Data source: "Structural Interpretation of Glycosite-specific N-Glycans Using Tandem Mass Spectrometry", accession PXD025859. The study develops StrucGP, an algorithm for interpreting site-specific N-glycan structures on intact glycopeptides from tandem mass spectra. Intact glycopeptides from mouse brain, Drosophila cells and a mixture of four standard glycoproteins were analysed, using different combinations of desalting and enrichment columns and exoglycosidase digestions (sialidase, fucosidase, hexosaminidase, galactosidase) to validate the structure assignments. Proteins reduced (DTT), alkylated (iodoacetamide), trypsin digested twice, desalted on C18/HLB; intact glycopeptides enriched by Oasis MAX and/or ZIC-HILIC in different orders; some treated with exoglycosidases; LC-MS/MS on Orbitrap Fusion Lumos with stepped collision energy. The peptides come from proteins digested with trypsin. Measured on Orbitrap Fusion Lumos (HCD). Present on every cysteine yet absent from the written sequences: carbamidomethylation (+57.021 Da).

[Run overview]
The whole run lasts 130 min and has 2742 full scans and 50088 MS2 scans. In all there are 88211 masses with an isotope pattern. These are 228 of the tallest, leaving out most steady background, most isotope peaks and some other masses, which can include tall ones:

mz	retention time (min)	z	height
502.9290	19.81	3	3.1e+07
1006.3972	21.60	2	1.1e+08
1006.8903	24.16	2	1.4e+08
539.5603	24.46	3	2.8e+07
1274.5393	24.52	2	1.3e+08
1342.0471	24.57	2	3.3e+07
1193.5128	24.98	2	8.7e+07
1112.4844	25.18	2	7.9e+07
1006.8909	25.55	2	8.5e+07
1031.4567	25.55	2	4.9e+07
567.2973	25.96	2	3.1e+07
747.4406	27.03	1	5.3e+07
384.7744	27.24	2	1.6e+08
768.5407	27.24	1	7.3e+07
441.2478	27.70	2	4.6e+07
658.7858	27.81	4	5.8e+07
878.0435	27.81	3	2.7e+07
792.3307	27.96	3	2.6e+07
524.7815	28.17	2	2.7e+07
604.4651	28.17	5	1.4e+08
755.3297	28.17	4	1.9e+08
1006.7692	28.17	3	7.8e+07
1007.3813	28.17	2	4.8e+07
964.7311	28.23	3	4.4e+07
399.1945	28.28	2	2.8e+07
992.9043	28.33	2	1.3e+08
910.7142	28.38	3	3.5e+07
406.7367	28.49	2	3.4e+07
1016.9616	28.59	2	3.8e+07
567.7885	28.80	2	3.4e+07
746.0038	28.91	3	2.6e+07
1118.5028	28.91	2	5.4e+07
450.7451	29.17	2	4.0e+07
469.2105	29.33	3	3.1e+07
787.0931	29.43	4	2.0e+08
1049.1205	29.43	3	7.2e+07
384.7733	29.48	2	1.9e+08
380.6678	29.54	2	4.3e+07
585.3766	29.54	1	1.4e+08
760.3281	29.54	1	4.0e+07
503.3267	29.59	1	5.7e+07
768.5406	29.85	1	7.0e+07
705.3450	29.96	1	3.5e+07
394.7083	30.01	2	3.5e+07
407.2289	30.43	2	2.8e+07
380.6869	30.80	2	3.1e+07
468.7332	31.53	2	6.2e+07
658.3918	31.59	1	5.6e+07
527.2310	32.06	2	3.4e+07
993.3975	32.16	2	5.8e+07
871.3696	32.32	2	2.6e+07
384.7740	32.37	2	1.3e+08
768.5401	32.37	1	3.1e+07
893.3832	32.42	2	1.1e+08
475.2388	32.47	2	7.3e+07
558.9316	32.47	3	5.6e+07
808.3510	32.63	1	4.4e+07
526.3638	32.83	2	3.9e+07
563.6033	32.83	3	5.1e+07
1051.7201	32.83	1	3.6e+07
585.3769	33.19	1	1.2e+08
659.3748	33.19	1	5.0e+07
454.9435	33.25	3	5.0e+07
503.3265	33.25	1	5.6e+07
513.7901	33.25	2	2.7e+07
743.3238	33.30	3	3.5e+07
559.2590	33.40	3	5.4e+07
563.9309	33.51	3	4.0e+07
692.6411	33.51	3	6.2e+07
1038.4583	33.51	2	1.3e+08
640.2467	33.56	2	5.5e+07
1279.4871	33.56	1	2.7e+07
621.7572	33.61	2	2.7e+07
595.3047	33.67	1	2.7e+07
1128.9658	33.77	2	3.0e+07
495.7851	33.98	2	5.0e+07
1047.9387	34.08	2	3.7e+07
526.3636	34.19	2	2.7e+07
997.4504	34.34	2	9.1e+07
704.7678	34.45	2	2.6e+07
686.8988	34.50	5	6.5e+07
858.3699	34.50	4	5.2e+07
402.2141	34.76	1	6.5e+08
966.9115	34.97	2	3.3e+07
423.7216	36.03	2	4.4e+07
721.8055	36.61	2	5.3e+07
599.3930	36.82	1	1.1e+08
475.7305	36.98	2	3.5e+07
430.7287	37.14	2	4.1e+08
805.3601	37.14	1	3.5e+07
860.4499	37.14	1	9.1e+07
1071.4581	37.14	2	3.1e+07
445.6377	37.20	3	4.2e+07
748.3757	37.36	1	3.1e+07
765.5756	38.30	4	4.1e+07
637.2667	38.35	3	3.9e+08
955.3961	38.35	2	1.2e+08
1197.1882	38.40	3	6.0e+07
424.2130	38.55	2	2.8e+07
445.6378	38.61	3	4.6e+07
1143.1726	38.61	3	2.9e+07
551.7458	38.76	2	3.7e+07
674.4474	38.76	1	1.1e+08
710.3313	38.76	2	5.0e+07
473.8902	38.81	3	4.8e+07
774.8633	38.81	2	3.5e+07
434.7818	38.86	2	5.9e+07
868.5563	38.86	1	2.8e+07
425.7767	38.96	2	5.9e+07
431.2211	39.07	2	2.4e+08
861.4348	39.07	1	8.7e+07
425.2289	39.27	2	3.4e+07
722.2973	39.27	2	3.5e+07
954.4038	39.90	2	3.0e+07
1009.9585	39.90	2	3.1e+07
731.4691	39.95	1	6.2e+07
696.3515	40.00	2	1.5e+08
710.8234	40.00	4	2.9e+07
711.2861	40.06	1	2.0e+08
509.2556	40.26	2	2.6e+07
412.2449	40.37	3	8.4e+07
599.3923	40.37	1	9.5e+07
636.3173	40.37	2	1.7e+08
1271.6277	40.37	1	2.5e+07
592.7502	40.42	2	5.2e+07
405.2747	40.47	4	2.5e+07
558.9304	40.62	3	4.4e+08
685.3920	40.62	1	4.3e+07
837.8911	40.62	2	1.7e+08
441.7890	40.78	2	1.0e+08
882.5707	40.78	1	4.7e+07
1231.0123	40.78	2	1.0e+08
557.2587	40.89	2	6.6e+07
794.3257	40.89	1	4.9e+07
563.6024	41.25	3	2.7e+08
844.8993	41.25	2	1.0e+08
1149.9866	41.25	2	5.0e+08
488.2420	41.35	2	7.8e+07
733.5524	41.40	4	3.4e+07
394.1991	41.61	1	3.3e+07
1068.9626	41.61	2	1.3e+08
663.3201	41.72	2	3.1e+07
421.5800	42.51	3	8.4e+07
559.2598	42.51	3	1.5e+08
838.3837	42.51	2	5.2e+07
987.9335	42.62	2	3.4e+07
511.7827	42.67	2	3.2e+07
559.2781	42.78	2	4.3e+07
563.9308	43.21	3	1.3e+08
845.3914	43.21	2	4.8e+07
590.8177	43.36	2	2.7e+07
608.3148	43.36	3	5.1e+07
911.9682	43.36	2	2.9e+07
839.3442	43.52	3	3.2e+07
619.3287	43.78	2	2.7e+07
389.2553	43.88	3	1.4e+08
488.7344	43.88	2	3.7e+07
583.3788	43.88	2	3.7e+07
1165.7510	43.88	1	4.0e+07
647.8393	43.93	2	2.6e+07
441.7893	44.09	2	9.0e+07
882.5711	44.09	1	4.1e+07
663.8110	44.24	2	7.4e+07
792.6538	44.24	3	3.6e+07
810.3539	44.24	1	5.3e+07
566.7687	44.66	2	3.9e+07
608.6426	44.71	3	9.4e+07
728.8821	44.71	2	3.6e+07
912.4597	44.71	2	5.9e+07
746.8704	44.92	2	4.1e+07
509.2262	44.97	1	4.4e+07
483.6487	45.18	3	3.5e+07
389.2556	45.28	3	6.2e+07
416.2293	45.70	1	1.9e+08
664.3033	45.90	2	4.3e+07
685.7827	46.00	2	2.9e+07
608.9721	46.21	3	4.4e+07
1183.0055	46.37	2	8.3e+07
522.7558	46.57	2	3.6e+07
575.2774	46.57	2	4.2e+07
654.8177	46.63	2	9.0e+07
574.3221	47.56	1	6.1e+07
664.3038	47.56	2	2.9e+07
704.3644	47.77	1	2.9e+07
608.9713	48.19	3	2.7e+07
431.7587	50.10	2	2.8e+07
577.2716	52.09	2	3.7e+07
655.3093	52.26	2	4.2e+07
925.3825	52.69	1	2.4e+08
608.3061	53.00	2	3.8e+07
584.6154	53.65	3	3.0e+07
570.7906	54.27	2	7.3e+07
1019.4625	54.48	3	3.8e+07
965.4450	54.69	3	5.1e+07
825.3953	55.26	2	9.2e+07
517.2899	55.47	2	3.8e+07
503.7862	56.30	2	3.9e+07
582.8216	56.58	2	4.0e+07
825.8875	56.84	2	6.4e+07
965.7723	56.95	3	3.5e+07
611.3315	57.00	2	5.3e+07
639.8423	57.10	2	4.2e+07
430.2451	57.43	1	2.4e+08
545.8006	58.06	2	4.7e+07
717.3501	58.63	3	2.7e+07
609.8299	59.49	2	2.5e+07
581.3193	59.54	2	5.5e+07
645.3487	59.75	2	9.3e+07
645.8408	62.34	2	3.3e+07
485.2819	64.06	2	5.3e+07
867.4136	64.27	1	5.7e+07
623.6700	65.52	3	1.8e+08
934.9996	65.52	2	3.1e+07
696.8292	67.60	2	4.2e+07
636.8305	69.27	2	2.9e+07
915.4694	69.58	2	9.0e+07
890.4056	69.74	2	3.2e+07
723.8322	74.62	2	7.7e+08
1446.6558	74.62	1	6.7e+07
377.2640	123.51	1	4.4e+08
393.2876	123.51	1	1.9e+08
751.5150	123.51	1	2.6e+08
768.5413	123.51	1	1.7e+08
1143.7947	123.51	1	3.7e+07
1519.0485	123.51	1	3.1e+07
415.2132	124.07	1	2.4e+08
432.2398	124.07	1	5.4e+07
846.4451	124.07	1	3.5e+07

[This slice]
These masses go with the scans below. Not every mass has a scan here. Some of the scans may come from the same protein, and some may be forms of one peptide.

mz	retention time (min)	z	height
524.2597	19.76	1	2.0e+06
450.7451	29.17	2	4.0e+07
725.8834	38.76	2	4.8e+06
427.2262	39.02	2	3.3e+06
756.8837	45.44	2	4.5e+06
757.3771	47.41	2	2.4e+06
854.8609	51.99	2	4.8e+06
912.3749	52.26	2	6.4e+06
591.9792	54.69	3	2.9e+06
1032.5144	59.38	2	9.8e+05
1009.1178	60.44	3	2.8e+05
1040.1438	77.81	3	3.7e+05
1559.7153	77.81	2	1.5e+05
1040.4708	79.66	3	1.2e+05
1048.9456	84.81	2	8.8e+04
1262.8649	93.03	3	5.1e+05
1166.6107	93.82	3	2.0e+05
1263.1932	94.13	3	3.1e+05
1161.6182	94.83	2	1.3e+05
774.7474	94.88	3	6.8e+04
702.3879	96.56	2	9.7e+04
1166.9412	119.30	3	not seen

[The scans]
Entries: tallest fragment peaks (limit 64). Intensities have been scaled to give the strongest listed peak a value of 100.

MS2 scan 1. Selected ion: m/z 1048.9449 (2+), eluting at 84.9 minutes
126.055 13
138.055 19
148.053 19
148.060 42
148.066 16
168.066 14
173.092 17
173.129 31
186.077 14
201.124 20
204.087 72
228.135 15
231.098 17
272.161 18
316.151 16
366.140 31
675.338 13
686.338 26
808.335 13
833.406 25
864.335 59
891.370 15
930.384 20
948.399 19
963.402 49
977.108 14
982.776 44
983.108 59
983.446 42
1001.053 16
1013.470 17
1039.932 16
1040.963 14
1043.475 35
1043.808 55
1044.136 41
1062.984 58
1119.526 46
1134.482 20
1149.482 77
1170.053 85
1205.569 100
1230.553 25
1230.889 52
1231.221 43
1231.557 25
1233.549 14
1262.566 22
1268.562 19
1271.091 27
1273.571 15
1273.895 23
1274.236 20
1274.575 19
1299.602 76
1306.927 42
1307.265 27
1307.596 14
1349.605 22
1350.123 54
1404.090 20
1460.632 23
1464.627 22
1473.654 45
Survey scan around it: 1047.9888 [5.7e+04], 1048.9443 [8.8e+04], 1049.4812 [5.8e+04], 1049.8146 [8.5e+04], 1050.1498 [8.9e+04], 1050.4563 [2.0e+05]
Top hit: DSIMDADSLWVDTQDDDR [very likely, 90%]
Source protein: Microtubule-associated protein 2 (Map2, P20357)
Interpreted peaks:
mz,ion
316.151,b3
864.335,y7
891.370,y15²⁺
930.384,b9-H2O
948.399,b9
963.402,y8
1039.932,parent-H2O²⁺
1134.482,b10
1149.482,y9
1233.549,b11
1262.566,y10
1349.605,y11
1464.627,y12

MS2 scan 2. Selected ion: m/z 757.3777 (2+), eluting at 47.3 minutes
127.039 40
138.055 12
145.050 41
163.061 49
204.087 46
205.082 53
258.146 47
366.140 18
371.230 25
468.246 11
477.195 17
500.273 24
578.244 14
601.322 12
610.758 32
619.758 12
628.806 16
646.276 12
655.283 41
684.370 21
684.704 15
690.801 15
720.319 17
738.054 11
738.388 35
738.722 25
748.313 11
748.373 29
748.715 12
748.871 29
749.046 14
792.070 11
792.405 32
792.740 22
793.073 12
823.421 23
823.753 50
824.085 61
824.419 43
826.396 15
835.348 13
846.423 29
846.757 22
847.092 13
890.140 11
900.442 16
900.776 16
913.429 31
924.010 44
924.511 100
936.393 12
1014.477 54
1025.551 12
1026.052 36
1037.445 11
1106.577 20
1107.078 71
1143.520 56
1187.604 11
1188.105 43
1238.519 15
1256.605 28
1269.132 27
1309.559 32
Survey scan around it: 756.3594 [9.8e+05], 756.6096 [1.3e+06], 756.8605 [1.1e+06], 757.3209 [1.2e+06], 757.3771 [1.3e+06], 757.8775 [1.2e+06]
Top hit: TGVIQ(deam)TSTEQSFSK [very likely, 85%] / another sequence or form [long shot, 15%]
Source protein: Microtubule-associated protein 2 (Map2, P20357)
Interpreted peaks:
mz,ion
258.146,b3
371.230,b4
468.246,y4
500.273,b5
601.322,b6
628.806,y11²⁺
748.373,parent-H2O²⁺
748.871,parent-H2O²⁺+i
826.396,y7
900.442,b9-H2O
913.429,y8
1014.477,y9
1143.520,y10
1256.605,y11

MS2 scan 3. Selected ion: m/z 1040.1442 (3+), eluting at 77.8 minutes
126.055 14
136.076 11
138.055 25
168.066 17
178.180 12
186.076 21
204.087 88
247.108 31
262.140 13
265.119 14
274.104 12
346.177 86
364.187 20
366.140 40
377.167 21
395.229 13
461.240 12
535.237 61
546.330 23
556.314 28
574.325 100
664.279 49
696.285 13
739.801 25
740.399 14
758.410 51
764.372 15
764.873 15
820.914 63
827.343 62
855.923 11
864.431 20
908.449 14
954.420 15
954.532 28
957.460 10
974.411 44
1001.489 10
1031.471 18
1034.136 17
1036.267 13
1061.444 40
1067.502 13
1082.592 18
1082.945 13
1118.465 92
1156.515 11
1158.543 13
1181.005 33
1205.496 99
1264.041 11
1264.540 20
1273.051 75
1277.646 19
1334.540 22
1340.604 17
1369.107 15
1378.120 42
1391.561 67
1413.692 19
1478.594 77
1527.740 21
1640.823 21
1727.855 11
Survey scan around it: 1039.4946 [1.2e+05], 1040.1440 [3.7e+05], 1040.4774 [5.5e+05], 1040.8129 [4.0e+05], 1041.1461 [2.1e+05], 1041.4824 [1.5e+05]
Top hit: YTVPLPSPVQDSENLSGESGSFYEGTDDK [near certain, 99%]
Source protein: Microtubule-associated protein 2 (Map2, P20357)
Interpreted peaks:
mz,ion
136.076,imm. Y
247.108,b2-H2O
262.140,y2
265.119,b2
274.104,int. SGE
346.177,b3-H2O
364.187,b3
377.167,y3
395.229,int. PLPS
461.240,b4
535.237,y5
546.330,a5
556.314,b5-H2O
574.325,b5
664.279,y6
696.285,y13²⁺
739.801,y14²⁺
740.399,b7-H2O
758.410,b7
827.343,y7
954.532,b9
974.411,y8
1034.136,parent-H2O³⁺
1061.444,y9
1082.592,b10
1082.945,y20²⁺
1118.465,y10
1181.005,y22²⁺
1205.496,y11
1264.041,y24-H2O²⁺
1264.540,y24-NH3²⁺
1273.051,y24²⁺
1334.540,y12
1369.107,y26-H2O²⁺
1378.120,y26²⁺
1391.561,y13
1413.692,b13
1478.594,y14
1527.740,b14
1640.823,b15
1727.855,b16

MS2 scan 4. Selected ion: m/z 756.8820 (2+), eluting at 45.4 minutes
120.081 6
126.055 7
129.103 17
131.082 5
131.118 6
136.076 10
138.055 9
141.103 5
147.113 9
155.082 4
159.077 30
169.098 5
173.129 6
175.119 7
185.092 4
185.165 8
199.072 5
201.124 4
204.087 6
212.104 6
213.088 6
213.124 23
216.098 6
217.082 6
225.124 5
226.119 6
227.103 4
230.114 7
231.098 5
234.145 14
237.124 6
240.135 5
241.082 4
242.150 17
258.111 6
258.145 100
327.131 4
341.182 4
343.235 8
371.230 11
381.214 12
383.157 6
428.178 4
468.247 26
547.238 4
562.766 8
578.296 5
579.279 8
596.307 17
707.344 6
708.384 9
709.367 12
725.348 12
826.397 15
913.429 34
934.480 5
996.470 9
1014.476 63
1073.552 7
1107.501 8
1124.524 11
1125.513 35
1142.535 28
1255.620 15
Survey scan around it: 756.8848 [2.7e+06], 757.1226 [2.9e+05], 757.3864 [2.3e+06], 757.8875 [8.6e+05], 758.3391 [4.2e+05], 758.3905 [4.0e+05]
Relative to scan 2, this peptide measures about 0.99 Da lighter. Recurring here: that scan's b3, b4, y4, y7, y8 and y9. Shifted by that mass: scan 2's y10 to 1142.535, y11 to 1255.620.
Top hit: TGVIQTSTEQSFSK [near certain, 99%]
Source protein: Microtubule-associated protein 2 (Map2, P20357)
Interpreted peaks:
mz,ion
120.081,imm. F
129.103,y1-H2O
131.082,a2
147.113,y1
159.077,b2
212.104,int. QT-H2O
213.088,int. TE-H2O
216.098,int. QS
230.114,int. QT
231.098,int. TE
234.145,y2
240.135,b3-H2O
242.150,int. IQ
258.111,int. EQ
258.145,b3
343.235,a4
371.230,b4
381.214,y3
468.247,y4
562.766,y10-H2O²⁺
578.296,y5-H2O
579.279,y5-NH3
596.307,y5
707.344,y6-H2O
725.348,y6
826.397,y7
913.429,y8
996.470,y9-H2O
1014.476,y9
1124.524,y10-H2O
1125.513,y10-NH3
1142.535,y10
1255.620,y11

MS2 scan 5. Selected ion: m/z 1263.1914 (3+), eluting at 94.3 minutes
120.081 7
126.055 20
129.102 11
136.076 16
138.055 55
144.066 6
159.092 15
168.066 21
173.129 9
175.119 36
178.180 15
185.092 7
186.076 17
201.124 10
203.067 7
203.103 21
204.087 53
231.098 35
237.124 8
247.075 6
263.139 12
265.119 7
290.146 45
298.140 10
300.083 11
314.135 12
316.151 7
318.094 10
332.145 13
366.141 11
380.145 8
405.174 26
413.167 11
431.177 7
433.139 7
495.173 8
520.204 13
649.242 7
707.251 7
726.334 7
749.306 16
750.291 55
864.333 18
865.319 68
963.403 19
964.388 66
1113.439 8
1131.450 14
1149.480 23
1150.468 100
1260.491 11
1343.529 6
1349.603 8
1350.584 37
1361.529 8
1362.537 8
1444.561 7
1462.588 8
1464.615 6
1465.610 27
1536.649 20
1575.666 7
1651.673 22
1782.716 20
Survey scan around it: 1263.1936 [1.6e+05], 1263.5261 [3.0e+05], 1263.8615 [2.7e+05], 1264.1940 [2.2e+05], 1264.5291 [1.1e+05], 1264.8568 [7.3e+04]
Top hit: TETYDDYKDETTIDDSIMDADSLWVDTQ(deam)DDDR [near certain, 99%]
Source protein: Microtubule-associated protein 2 (Map2, P20357)
Interpreted peaks:
mz,ion
136.076,imm. Y
159.092,imm. W
173.129,int. SI-CO
175.119,y1
201.124,int. SI
203.067,int. DS
203.103,a2
231.098,b2
237.124,int. TY-CO
247.075,int. MD
265.119,int. TY
290.146,y2
298.140,int. DSI-H2O
300.083,int. DDS-H2O
314.135,b3-H2O
316.151,int. DSI
318.094,int. DDS
332.145,b3
380.145,int. TYD
405.174,y3
431.177,int. IDDS
433.139,int. MDAD
495.173,int. TYDD
520.204,y4
649.242,y5
707.251,b6-H2O
750.291,y6
865.319,y7
964.388,y8
1113.439,b9-H2O
1131.450,b9
1150.468,y9
1260.491,b10
1343.529,b11-H2O
1350.584,y11
1361.529,b11
1362.537,b11+i
1462.588,b12
1465.610,y12
1536.649,y13
1575.666,b13
1651.673,y14
1782.716,y15

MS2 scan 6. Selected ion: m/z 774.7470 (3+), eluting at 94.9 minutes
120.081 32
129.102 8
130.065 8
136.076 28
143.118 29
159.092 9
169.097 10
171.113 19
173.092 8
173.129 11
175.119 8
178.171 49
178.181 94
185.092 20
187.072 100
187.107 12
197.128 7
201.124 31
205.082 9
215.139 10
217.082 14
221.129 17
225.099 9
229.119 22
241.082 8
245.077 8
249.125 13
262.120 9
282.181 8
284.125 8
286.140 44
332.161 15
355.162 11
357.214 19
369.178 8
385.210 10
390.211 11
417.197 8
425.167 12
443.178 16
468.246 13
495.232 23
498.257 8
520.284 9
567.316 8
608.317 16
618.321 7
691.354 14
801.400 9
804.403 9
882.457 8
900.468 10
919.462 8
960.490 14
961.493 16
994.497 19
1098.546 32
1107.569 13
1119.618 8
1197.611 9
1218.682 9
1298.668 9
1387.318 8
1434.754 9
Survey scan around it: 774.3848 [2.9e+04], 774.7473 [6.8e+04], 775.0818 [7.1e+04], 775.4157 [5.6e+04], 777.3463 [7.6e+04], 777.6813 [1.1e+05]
Top hit: VADVSISEVTTLLGNVHSPVVEG [very likely, 90%]
Source protein: Microtubule-associated protein 2 (Map2, P20357)
Interpreted peaks:
mz,ion
143.118,a2
171.113,b2
187.072,y2-H2O
205.082,y2
286.140,b3
357.214,a4
385.210,b4
417.197,int. SISE
567.316,b6-H2O
801.400,b8
882.457,b9-H2O
900.468,b9
919.462,y9-H2O
994.497,y10

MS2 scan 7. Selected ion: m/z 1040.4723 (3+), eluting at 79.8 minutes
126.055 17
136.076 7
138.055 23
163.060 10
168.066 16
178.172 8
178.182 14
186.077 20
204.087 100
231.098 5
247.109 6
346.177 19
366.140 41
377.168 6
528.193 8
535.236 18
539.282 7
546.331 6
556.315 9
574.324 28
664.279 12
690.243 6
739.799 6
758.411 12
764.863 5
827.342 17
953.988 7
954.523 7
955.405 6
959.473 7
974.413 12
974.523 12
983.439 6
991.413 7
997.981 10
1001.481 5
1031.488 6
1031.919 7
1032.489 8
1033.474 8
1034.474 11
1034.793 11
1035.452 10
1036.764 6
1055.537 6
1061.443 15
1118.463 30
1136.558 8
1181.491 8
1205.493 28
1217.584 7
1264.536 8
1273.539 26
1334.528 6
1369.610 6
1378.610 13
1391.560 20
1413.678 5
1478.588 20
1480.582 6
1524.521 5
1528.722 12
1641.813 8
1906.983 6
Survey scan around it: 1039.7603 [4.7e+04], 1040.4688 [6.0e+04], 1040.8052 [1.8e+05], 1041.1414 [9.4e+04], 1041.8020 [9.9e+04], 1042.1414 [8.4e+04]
Top hit: YTVPLPSPVQDSEN(deam)LSGESGSFYEGTDDK [toss-up, 50%] / YTVPLPSPVQ(deam)DSENLSGESGSFYEGTDDK [toss-up, 45%]
Localization is not certain.
Source protein: Microtubule-associated protein 2 (Map2, P20357)
Interpreted peaks under the best match:
mz,ion
136.076,imm. Y
231.098,y4-NH3²⁺
247.109,b2-H2O
346.177,b3-H2O
377.168,y3
535.236,y5
546.331,a5
556.315,b5-H2O
574.324,b5
664.279,y6
739.799,y14²⁺
758.411,b7
827.342,y7
954.523,b9
974.413,y8
1034.474,parent-H2O³⁺
1034.793,parent-NH3³⁺
1061.443,y9
1118.463,y10
1181.491,y22²⁺
1205.493,y11
1264.536,y24-H2O²⁺
1273.539,y24²⁺
1334.528,y12
1369.610,y26-H2O²⁺
1378.610,y26²⁺
1391.560,y13
1413.678,b13
1478.588,y14
1528.722,b14
1641.813,b15

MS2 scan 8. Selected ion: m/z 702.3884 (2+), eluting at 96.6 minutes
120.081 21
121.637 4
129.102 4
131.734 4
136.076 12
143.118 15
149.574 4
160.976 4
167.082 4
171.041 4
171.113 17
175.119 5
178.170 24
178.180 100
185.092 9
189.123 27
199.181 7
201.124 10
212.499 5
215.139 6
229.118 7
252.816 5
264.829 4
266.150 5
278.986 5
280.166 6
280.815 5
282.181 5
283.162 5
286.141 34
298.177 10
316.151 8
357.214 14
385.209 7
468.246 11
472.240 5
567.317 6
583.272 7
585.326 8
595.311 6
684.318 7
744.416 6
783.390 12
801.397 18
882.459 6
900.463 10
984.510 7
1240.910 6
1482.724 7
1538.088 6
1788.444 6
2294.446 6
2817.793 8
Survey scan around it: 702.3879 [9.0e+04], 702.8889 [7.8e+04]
Compared with scan 6, the neutral mass is about 918.46 Da lighter. The peaks in common include scan 6's b2, b3, b4, b8 and b9.
Top hit: VADVSISEVTTLLG [near certain, 99%]
Source protein: Microtubule-associated protein 2 (Map2, P20357)
Interpreted peaks:
mz,ion
143.118,a2
171.113,b2
189.123,y2
286.141,b3
316.151,int. SEV
357.214,a4
385.209,b4
472.240,b5
567.317,b6-H2O
585.326,b6
783.390,b8-H2O
801.397,b8
882.459,b9-H2O
900.463,b9

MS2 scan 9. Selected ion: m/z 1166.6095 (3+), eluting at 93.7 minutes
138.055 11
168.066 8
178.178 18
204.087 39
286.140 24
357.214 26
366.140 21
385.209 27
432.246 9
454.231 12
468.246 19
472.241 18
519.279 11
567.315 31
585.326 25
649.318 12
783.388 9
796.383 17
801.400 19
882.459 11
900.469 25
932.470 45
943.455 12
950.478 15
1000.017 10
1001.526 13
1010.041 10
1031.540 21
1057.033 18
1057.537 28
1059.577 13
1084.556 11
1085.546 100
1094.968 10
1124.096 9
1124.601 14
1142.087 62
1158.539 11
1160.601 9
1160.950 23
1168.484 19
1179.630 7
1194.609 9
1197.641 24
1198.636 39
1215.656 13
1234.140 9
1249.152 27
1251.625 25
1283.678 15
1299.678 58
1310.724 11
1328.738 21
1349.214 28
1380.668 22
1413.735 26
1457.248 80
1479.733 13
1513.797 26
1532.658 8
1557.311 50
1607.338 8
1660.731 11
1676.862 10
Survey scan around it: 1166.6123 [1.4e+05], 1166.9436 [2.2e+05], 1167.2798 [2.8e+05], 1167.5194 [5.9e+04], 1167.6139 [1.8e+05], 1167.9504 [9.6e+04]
Relative to scan 6, the neutral mass is about 1175.59 Da heavier. Recurring here: scan 6's b3, b4, b8 and b9. Shifted by that mass: that scan's y2 to 1380.668 (y13 here).
Top hit: VADVSISEVTTLLGNVHSPVVEGYVGENISGEVK [near certain, 99%]
Source protein: Microtubule-associated protein 2 (Map2, P20357)
Interpreted peaks:
mz,ion
286.140,b3
357.214,y3-H2O
385.209,b4
432.246,y4
454.231,b5-H2O
472.241,b5
519.279,y5
567.315,b6-H2O
585.326,b6
783.388,b8-H2O
801.400,b8
882.459,b9-H2O
900.469,b9
932.470,y9
950.478,y18²⁺
1000.017,y19²⁺
1001.526,b10
1010.041,b20²⁺
1031.540,y10
1057.033,y20²⁺
1057.537,y20²⁺+i
1059.577,b21²⁺
1084.556,b11-H2O
1085.546,y21²⁺
1124.096,b22²⁺
1124.601,b22²⁺+i
1142.087,y22²⁺
1160.601,parent-H2O³⁺
1194.609,y11
1197.641,b12-H2O
1198.636,y23²⁺
1215.656,b12
1234.140,b24²⁺
1249.152,y24²⁺
1251.625,y12
1283.678,b25²⁺
1299.678,y25²⁺
1310.724,b13-H2O
1328.738,b13
1349.214,y26²⁺
1380.668,y13
1413.735,y27²⁺
1457.248,y28²⁺
1479.733,y14
1513.797,y29²⁺
1557.311,y30²⁺

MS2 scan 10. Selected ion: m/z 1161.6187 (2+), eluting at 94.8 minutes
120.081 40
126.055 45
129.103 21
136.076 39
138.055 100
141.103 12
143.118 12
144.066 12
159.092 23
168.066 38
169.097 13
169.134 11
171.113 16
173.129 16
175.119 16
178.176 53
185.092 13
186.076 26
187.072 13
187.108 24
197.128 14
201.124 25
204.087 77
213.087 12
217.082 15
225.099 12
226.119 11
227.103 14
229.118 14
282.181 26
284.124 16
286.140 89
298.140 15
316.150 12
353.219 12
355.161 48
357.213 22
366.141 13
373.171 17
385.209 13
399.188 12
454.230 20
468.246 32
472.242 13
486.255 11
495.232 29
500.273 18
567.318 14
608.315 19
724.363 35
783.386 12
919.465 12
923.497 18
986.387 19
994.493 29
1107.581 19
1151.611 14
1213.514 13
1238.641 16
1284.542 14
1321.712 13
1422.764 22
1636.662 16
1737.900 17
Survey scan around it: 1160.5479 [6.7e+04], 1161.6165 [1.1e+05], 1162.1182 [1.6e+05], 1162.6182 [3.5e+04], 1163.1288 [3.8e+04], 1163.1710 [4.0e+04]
Same neutral mass as scan 6, in a different charge state and at about the same time. Recurring here: that scan's b2, b3, b4 and y10.
Top hit: VADVSISEVTTLLGNVHSPVVEG [near certain, 99%]
Source protein: Microtubule-associated protein 2 (Map2, P20357)
Interpreted peaks:
mz,ion
143.118,a2
171.113,b2
187.072,y2-H2O
286.140,b3
298.140,int. SEV-H2O
316.150,int. SEV
357.213,a4
373.171,int. ADVS
385.209,b4
454.230,b5-H2O
472.242,b5
500.273,y5
567.318,b6-H2O
724.363,y7
783.386,b8-H2O
919.465,y9-H2O
994.493,y10
1107.581,y11
1321.712,y13
1422.764,y14
1737.900,y17

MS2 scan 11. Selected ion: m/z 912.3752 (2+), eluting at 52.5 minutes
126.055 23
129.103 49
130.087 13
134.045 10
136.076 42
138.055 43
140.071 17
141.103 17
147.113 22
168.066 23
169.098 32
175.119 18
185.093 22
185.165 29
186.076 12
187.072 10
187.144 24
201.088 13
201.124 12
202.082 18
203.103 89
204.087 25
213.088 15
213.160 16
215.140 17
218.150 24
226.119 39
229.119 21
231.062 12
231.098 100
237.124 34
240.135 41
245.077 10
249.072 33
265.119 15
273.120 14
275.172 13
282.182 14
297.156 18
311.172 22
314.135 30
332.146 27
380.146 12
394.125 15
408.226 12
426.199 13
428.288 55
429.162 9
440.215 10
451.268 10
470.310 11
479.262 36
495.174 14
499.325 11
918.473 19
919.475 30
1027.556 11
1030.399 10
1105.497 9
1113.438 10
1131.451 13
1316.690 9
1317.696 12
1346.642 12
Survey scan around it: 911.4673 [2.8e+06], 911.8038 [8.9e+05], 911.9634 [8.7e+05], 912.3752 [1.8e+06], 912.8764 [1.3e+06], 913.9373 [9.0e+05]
Compared with scan 5, this peptide measures about 1963.82 Da lighter. Recurring here: that scan's b2, b3 and b9.
Top hit: TETYDDYKDETTIDD [likely, 80%] / another sequence or form [long shot, 20%]
Source protein: Microtubule-associated protein 2 (Map2, P20357), if the peptide is right
Interpreted peaks:
mz,ion
134.045,y1
136.076,imm. Y
203.103,a2
213.088,b2-H2O
231.062,y2-H2O
231.098,b2
249.072,y2
314.135,b3-H2O
332.146,b3
380.146,int. TYD
394.125,int. YDD
495.174,int. TYDD
1113.438,b9-H2O
1131.451,b9

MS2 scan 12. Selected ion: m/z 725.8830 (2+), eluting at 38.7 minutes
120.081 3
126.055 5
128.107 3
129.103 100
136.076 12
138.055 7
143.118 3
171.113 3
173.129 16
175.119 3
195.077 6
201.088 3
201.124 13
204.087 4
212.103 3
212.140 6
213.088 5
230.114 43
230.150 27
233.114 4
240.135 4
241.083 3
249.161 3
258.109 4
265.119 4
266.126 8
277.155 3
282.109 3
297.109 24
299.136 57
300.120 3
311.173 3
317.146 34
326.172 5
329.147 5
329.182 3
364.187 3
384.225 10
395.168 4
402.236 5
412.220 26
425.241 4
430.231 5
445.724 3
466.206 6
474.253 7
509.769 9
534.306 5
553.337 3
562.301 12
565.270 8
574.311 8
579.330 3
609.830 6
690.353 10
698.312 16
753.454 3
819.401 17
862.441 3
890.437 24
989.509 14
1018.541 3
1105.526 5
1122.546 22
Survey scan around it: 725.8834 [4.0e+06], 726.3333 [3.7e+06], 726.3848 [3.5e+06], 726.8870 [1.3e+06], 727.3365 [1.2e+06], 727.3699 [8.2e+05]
Top hit: VTKPDLVHQEAVD [toss-up, 50%] / another sequence or form [toss-up, 50%]
Source protein: Microtubule-associated protein 2 (Map2, P20357), if the peptide is right
Interpreted peaks:
mz,ion
173.129,a2
201.124,b2
233.114,y2
574.311,b10²⁺
609.830,b11²⁺
698.312,y6
753.454,b7
1105.526,y10-NH3
1122.546,y10

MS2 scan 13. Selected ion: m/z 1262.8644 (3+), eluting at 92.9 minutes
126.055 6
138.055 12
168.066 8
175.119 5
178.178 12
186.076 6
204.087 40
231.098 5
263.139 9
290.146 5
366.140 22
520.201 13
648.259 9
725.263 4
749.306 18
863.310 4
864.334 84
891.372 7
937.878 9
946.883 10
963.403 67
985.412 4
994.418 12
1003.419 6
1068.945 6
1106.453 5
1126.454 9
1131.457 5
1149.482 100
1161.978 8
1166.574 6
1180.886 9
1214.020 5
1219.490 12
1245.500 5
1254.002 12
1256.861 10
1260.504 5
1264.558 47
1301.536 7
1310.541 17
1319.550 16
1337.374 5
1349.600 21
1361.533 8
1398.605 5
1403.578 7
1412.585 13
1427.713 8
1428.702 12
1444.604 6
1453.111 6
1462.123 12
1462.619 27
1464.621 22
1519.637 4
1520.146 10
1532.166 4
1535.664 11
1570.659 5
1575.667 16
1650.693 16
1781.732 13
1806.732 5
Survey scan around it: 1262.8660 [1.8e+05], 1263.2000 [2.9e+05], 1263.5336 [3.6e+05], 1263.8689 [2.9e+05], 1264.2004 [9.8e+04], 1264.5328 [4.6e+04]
Relative to scan 5, this peptide measures about 0.98 Da lighter. The peaks in common include scan 5's b2, b9, b11, b13, y1, y2 and y4. Moved by the same mass: scan 5's y5 to 648.259, y6 to 749.306, y7 to 864.334, y8 to 963.403, y9 to 1149.482.
Top hit: TETYDDYKDETTIDDSIMDADSLWVDTQDDDR [near certain, 99%]
Source protein: Microtubule-associated protein 2 (Map2, P20357)
Interpreted peaks:
mz,ion
175.119,y1
231.098,b2
290.146,y2
520.201,y4
648.259,y5
725.263,b6
749.306,y6
864.334,y7
891.372,y15²⁺
937.878,b16-H2O²⁺
946.883,b16²⁺
963.403,y8
994.418,b17-H2O²⁺
1003.419,b17²⁺
1068.945,b18²⁺
1106.453,y19²⁺
1126.454,b19²⁺
1131.457,b9
1149.482,y9
1161.978,b20²⁺
1219.490,b21²⁺
1254.002,b22-H2O²⁺
1256.861,parent-H2O³⁺
1310.541,b23-H2O²⁺
1319.550,b23²⁺
1349.600,y11
1361.533,b11
1403.578,b24-H2O²⁺
1412.585,b24²⁺
1453.111,b25-H2O²⁺
1462.123,b25²⁺
1462.619,b25²⁺+i
1464.621,y12
1519.637,b26²⁺
1520.146,b26²⁺+i
1535.664,y13
1575.667,b13
1650.693,y14
1781.732,y15
1806.732,b31²⁺

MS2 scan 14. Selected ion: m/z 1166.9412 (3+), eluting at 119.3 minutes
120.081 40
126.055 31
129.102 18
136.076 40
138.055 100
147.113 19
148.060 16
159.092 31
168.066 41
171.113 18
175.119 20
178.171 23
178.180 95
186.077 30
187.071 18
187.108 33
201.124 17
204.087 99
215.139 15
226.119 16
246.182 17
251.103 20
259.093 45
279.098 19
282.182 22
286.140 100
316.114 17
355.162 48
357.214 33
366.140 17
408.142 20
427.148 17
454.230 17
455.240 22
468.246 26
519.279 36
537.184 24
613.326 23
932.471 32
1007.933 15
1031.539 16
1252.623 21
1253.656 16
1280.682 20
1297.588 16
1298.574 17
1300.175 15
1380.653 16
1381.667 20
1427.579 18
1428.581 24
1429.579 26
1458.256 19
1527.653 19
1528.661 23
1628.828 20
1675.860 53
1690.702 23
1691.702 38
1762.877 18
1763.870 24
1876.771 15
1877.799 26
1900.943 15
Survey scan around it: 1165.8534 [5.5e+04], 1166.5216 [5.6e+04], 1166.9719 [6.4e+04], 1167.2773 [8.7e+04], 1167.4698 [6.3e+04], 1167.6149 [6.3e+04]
Relative to scan 9, this peptide measures about 1.00 Da heavier. Recurring here: scan 9's b3, y5, y9 and y10. Shifted by that mass, divided by the ion's charge: that scan's y25²⁺ to 1300.175.
Top hit: VADVSISEVTTLLGN(deam)VHSPVVEGYVGENISGEVK [toss-up, 50%] / VADVSISEVTTLLGNVHSPVVEGYVGENISGEVK as its M+1 isotope [long shot, 5%] / another sequence or form [toss-up, 45%]
Deamidation and a 13C precursor both add about 1 Da.
Source protein: Microtubule-associated protein 2 (Map2, P20357), if the peptide is right
Interpreted peaks under the best match:
mz,ion
129.102,y1-H2O
136.076,imm. Y
147.113,y1
171.113,b2
246.182,y2
286.140,b3
357.214,y3-H2O
454.230,b5-H2O
519.279,y5
932.471,y9
1031.539,y10
1300.175,y25²⁺
1675.860,y16
1762.877,y17
1763.870,y17+i

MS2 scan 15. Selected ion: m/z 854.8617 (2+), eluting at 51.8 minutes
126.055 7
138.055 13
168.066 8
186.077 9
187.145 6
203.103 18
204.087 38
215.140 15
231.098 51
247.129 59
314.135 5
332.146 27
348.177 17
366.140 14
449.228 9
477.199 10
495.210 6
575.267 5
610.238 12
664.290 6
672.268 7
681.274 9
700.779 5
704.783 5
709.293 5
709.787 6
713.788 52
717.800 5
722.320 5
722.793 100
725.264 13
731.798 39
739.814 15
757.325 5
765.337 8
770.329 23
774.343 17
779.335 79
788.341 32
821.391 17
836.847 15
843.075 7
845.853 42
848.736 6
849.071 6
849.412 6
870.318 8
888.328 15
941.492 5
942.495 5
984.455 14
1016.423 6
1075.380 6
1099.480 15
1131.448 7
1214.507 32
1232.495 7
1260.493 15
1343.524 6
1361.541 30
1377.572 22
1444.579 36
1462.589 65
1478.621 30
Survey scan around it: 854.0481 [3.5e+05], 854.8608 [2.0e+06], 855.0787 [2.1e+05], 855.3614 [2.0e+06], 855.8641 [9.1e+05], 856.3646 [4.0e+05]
Against scan 13, this peptide measures about 2077.86 Da lighter. Recurring here: scan 13's b2, b6, b9 and b11.
Top hit: TETYDDYKDETTID [near certain, 99%]
Source protein: Microtubule-associated protein 2 (Map2, P20357)
Interpreted peaks:
mz,ion
187.145,int. TI-CO
203.103,a2
215.140,int. TI
231.098,b2
247.129,y2
314.135,b3-H2O
332.146,b3
348.177,y3
449.228,y4
477.199,b4-H2O
495.210,b4
610.238,b5
672.268,b11-H2O²⁺
681.274,b11²⁺
722.793,b12-H2O²⁺
725.264,b6
731.798,b12²⁺
739.814,y12²⁺
779.335,b13-H2O²⁺
788.341,b13²⁺
821.391,y7
845.853,parent-H2O²⁺
870.318,b7-H2O
888.328,b7
984.455,y8
1016.423,b8
1099.480,y9
1131.448,b9
1214.507,y10
1232.495,a10
1260.493,b10
1343.524,b11-H2O
1361.541,b11
1377.572,y11
1444.579,b12-H2O
1462.589,b12
1478.621,y12

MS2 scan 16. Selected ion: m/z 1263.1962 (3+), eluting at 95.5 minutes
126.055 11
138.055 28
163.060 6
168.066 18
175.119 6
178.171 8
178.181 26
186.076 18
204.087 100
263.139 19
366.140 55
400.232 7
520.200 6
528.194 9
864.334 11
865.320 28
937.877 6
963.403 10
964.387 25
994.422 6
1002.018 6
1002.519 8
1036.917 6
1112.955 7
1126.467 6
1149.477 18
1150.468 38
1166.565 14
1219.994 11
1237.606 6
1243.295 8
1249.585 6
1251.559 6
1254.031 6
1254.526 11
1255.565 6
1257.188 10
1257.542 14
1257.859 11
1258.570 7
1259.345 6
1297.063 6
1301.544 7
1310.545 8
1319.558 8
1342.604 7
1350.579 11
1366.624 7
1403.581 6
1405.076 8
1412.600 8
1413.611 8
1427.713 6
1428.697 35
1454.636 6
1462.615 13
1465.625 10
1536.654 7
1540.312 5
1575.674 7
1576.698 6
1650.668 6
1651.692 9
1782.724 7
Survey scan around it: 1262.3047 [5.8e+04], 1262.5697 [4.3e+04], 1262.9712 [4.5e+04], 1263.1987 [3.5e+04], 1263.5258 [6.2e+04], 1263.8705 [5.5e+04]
The same precursor as scan 5. The peaks in common include that scan's y7, y8, y9, y11, y12, y13, y14 and y15.
Top hit: TETYDDYKDETTIDDSIMDADSLWVDTQ(deam)DDDR [very likely, 85%] / another sequence or form [long shot, 15%]
Source protein: Microtubule-associated protein 2 (Map2, P20357)
Interpreted peaks:
mz,ion
175.119,y1
520.200,y4
865.320,y7
937.877,b16-H2O²⁺
964.387,y8
994.422,b17-H2O²⁺
1126.467,b19²⁺
1150.468,y9
1257.188,parent-H2O³⁺
1310.545,b23-H2O²⁺
1319.558,b23²⁺
1350.579,y11
1403.581,b24-H2O²⁺
1412.600,b24²⁺
1465.625,y12
1536.654,y13
1575.674,b13
1651.692,y14
1782.724,y15

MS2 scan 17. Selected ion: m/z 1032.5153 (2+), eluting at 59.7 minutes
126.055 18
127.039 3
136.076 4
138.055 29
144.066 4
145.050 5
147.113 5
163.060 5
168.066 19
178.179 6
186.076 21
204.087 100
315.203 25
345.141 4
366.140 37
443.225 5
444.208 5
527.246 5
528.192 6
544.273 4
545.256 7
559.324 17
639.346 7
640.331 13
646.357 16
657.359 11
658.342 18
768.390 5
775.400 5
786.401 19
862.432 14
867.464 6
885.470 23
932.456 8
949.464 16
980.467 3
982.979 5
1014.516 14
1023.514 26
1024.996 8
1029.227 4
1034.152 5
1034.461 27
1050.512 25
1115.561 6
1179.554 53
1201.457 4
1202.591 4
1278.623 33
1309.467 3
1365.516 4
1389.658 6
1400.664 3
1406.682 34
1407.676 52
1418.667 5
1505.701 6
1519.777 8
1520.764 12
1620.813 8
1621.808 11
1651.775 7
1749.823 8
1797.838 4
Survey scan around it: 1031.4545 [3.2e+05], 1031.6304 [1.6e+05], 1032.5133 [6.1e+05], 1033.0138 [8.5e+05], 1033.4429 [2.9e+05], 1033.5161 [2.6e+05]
Top hit: VTGGQ(deam)TIQVETSSESPFPAK [toss-up, 60%] / VTGGQTIQ(deam)VETSSESPFPAK [long shot, 35%]
Localization is not certain.
Source protein: Microtubule-associated protein 2 (Map2, P20357)
Interpreted peaks under the best match:
mz,ion
147.113,y1
315.203,y3
345.141,int. TGGQ(deam)
444.208,b5
527.246,b6-H2O
545.256,b6
559.324,y5
640.331,b7-H2O
646.357,y6
658.342,b7
768.390,b8-H2O
775.400,y7
786.401,b8
862.432,y8
867.464,b9-H2O
885.470,b9
932.456,y18²⁺
949.464,y9
982.979,y19²⁺
1014.516,b10
1023.514,parent-H2O²⁺
1050.512,y10
1115.561,b11
1179.554,y11
1202.591,b12
1278.623,y12
1389.658,y13-NH3
1400.664,b14-H2O
1406.682,y13
1407.676,y13+i
1418.667,b14
1505.701,b15
1519.777,y14
1620.813,y15
1621.808,y15+i
1749.823,b17

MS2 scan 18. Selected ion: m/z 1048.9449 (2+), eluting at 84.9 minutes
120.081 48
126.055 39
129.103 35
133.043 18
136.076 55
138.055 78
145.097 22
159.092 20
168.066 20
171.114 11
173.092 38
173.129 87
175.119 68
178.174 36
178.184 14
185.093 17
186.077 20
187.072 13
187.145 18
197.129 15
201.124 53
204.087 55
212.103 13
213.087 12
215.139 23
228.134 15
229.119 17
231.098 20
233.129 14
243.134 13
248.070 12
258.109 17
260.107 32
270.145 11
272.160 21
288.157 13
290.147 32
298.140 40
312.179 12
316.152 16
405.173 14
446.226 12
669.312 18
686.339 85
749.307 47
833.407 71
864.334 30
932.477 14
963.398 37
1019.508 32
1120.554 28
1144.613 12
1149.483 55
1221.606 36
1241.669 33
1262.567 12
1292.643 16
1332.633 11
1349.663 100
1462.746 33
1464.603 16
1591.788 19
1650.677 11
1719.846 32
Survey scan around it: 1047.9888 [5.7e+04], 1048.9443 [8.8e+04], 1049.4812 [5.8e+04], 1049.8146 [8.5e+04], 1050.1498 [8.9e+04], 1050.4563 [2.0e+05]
The same precursor as scan 1 and at about the same time. The peaks in common include scan 1's b3, y7, y8, y9 and y10.
Top hit: DSIMDADSLWVDTQDDDR [near certain, 99%]
Source protein: Microtubule-associated protein 2 (Map2, P20357)
Interpreted peaks:
mz,ion
159.092,imm. W
175.119,y1
288.157,a3
290.147,y2
298.140,b3-H2O
316.152,b3
405.173,y3
749.307,y6
864.334,y7
963.398,y8
1149.483,y9
1262.567,y10
1650.677,y14

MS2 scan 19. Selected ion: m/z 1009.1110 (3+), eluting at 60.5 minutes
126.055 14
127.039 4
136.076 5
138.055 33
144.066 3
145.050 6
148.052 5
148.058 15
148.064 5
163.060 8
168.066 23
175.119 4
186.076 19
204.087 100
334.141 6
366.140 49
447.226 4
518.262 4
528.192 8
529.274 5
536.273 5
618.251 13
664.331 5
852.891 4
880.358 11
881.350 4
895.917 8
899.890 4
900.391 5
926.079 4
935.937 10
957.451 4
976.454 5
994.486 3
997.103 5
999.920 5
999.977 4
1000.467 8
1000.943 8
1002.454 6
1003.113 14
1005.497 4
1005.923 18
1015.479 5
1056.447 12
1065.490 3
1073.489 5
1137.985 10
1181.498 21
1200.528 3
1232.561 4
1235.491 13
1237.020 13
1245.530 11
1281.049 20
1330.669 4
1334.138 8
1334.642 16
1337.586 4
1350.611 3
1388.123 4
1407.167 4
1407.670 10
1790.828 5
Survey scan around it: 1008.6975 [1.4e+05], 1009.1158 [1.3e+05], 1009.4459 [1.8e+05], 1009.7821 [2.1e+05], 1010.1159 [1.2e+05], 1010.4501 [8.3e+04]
Top hit: YSTLAQSYTPDHPSELPEEPSS(ph)PQER [very likely, 85%] / YSTLAQSYTPDHPSELPEEPS(ph)SPQER [long shot, 15%]
Localization is not certain.
Source protein: Microtubule-associated protein 2 (Map2, P20357)
Interpreted peaks under the best match:
mz,ion
136.076,imm. Y
175.119,y1
334.141,b3-H2O
447.226,b4-H2O
518.262,b5-H2O
529.274,y4
536.273,b5
618.251,y10²⁺
664.331,b6
880.358,y7
895.917,b16²⁺
899.890,y15²⁺
900.391,y15²⁺+i
935.937,b17-NH3²⁺
976.454,parent-H3PO4³⁺
1003.113,parent-H2O³⁺
1005.923,y17²⁺
1015.479,b9
1056.447,y18²⁺
1073.489,b19²⁺
1137.985,y19²⁺
1181.498,y20²⁺
1235.491,y10
1237.020,y21-NH3²⁺
1245.530,y21²⁺
1281.049,y22²⁺
1337.586,y23²⁺
1388.123,y24²⁺
1790.828,b16

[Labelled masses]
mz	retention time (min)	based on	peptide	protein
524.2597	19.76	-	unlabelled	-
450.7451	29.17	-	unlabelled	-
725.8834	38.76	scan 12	VTKPDLVHQEAVD (uncertain)	Map2, if the peptide is right
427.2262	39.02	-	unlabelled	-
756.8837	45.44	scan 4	TGVIQTSTEQSFSK	Map2
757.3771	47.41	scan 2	TGVIQ(deam)TSTEQSFSK	Map2
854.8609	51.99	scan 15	TETYDDYKDETTID	Map2
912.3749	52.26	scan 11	TETYDDYKDETTIDD (uncertain)	Map2, if the peptide is right
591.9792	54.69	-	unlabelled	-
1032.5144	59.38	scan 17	VTGGQ(deam)TIQVETSSESPFPAK (site uncertain)	Map2
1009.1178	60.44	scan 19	YSTLAQSYTPDHPSELPEEPSS(ph)PQER (site uncertain)	Map2
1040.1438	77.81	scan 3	YTVPLPSPVQDSENLSGESGSFYEGTDDK	Map2
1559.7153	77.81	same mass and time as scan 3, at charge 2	YTVPLPSPVQDSENLSGESGSFYEGTDDK	Map2
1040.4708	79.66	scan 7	YTVPLPSPVQDSEN(deam)LSGESGSFYEGTDDK (site uncertain)	Map2
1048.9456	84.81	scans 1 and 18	DSIMDADSLWVDTQDDDR	Map2
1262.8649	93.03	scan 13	TETYDDYKDETTIDDSIMDADSLWVDTQDDDR	Map2
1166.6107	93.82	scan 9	VADVSISEVTTLLGNVHSPVVEGYVGENISGEVK	Map2
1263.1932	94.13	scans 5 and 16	TETYDDYKDETTIDDSIMDADSLWVDTQ(deam)DDDR	Map2
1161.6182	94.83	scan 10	VADVSISEVTTLLGNVHSPVVEG	Map2
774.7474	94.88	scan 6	VADVSISEVTTLLGNVHSPVVEG	Map2
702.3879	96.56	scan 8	VADVSISEVTTLLG	Map2
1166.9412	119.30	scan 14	VADVSISEVTTLLGN(deam)VHSPVVEGYVGENISGEVK (uncertain)	Map2, if the peptide is right

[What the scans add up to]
- Scans 1, 2, 3, 4, 5, 6, 7, 8, 9, 10, 13, 15, 16, 17, 18 and 19: 10 peptides of Microtubule-associated protein 2 (Map2, P20357). These scans cover residues 378-411, 466-479, 634-659, 776-795, 877-905 and 1371-1402 of its 1828 residues. Scans 11, 12 and 14 may belong here too.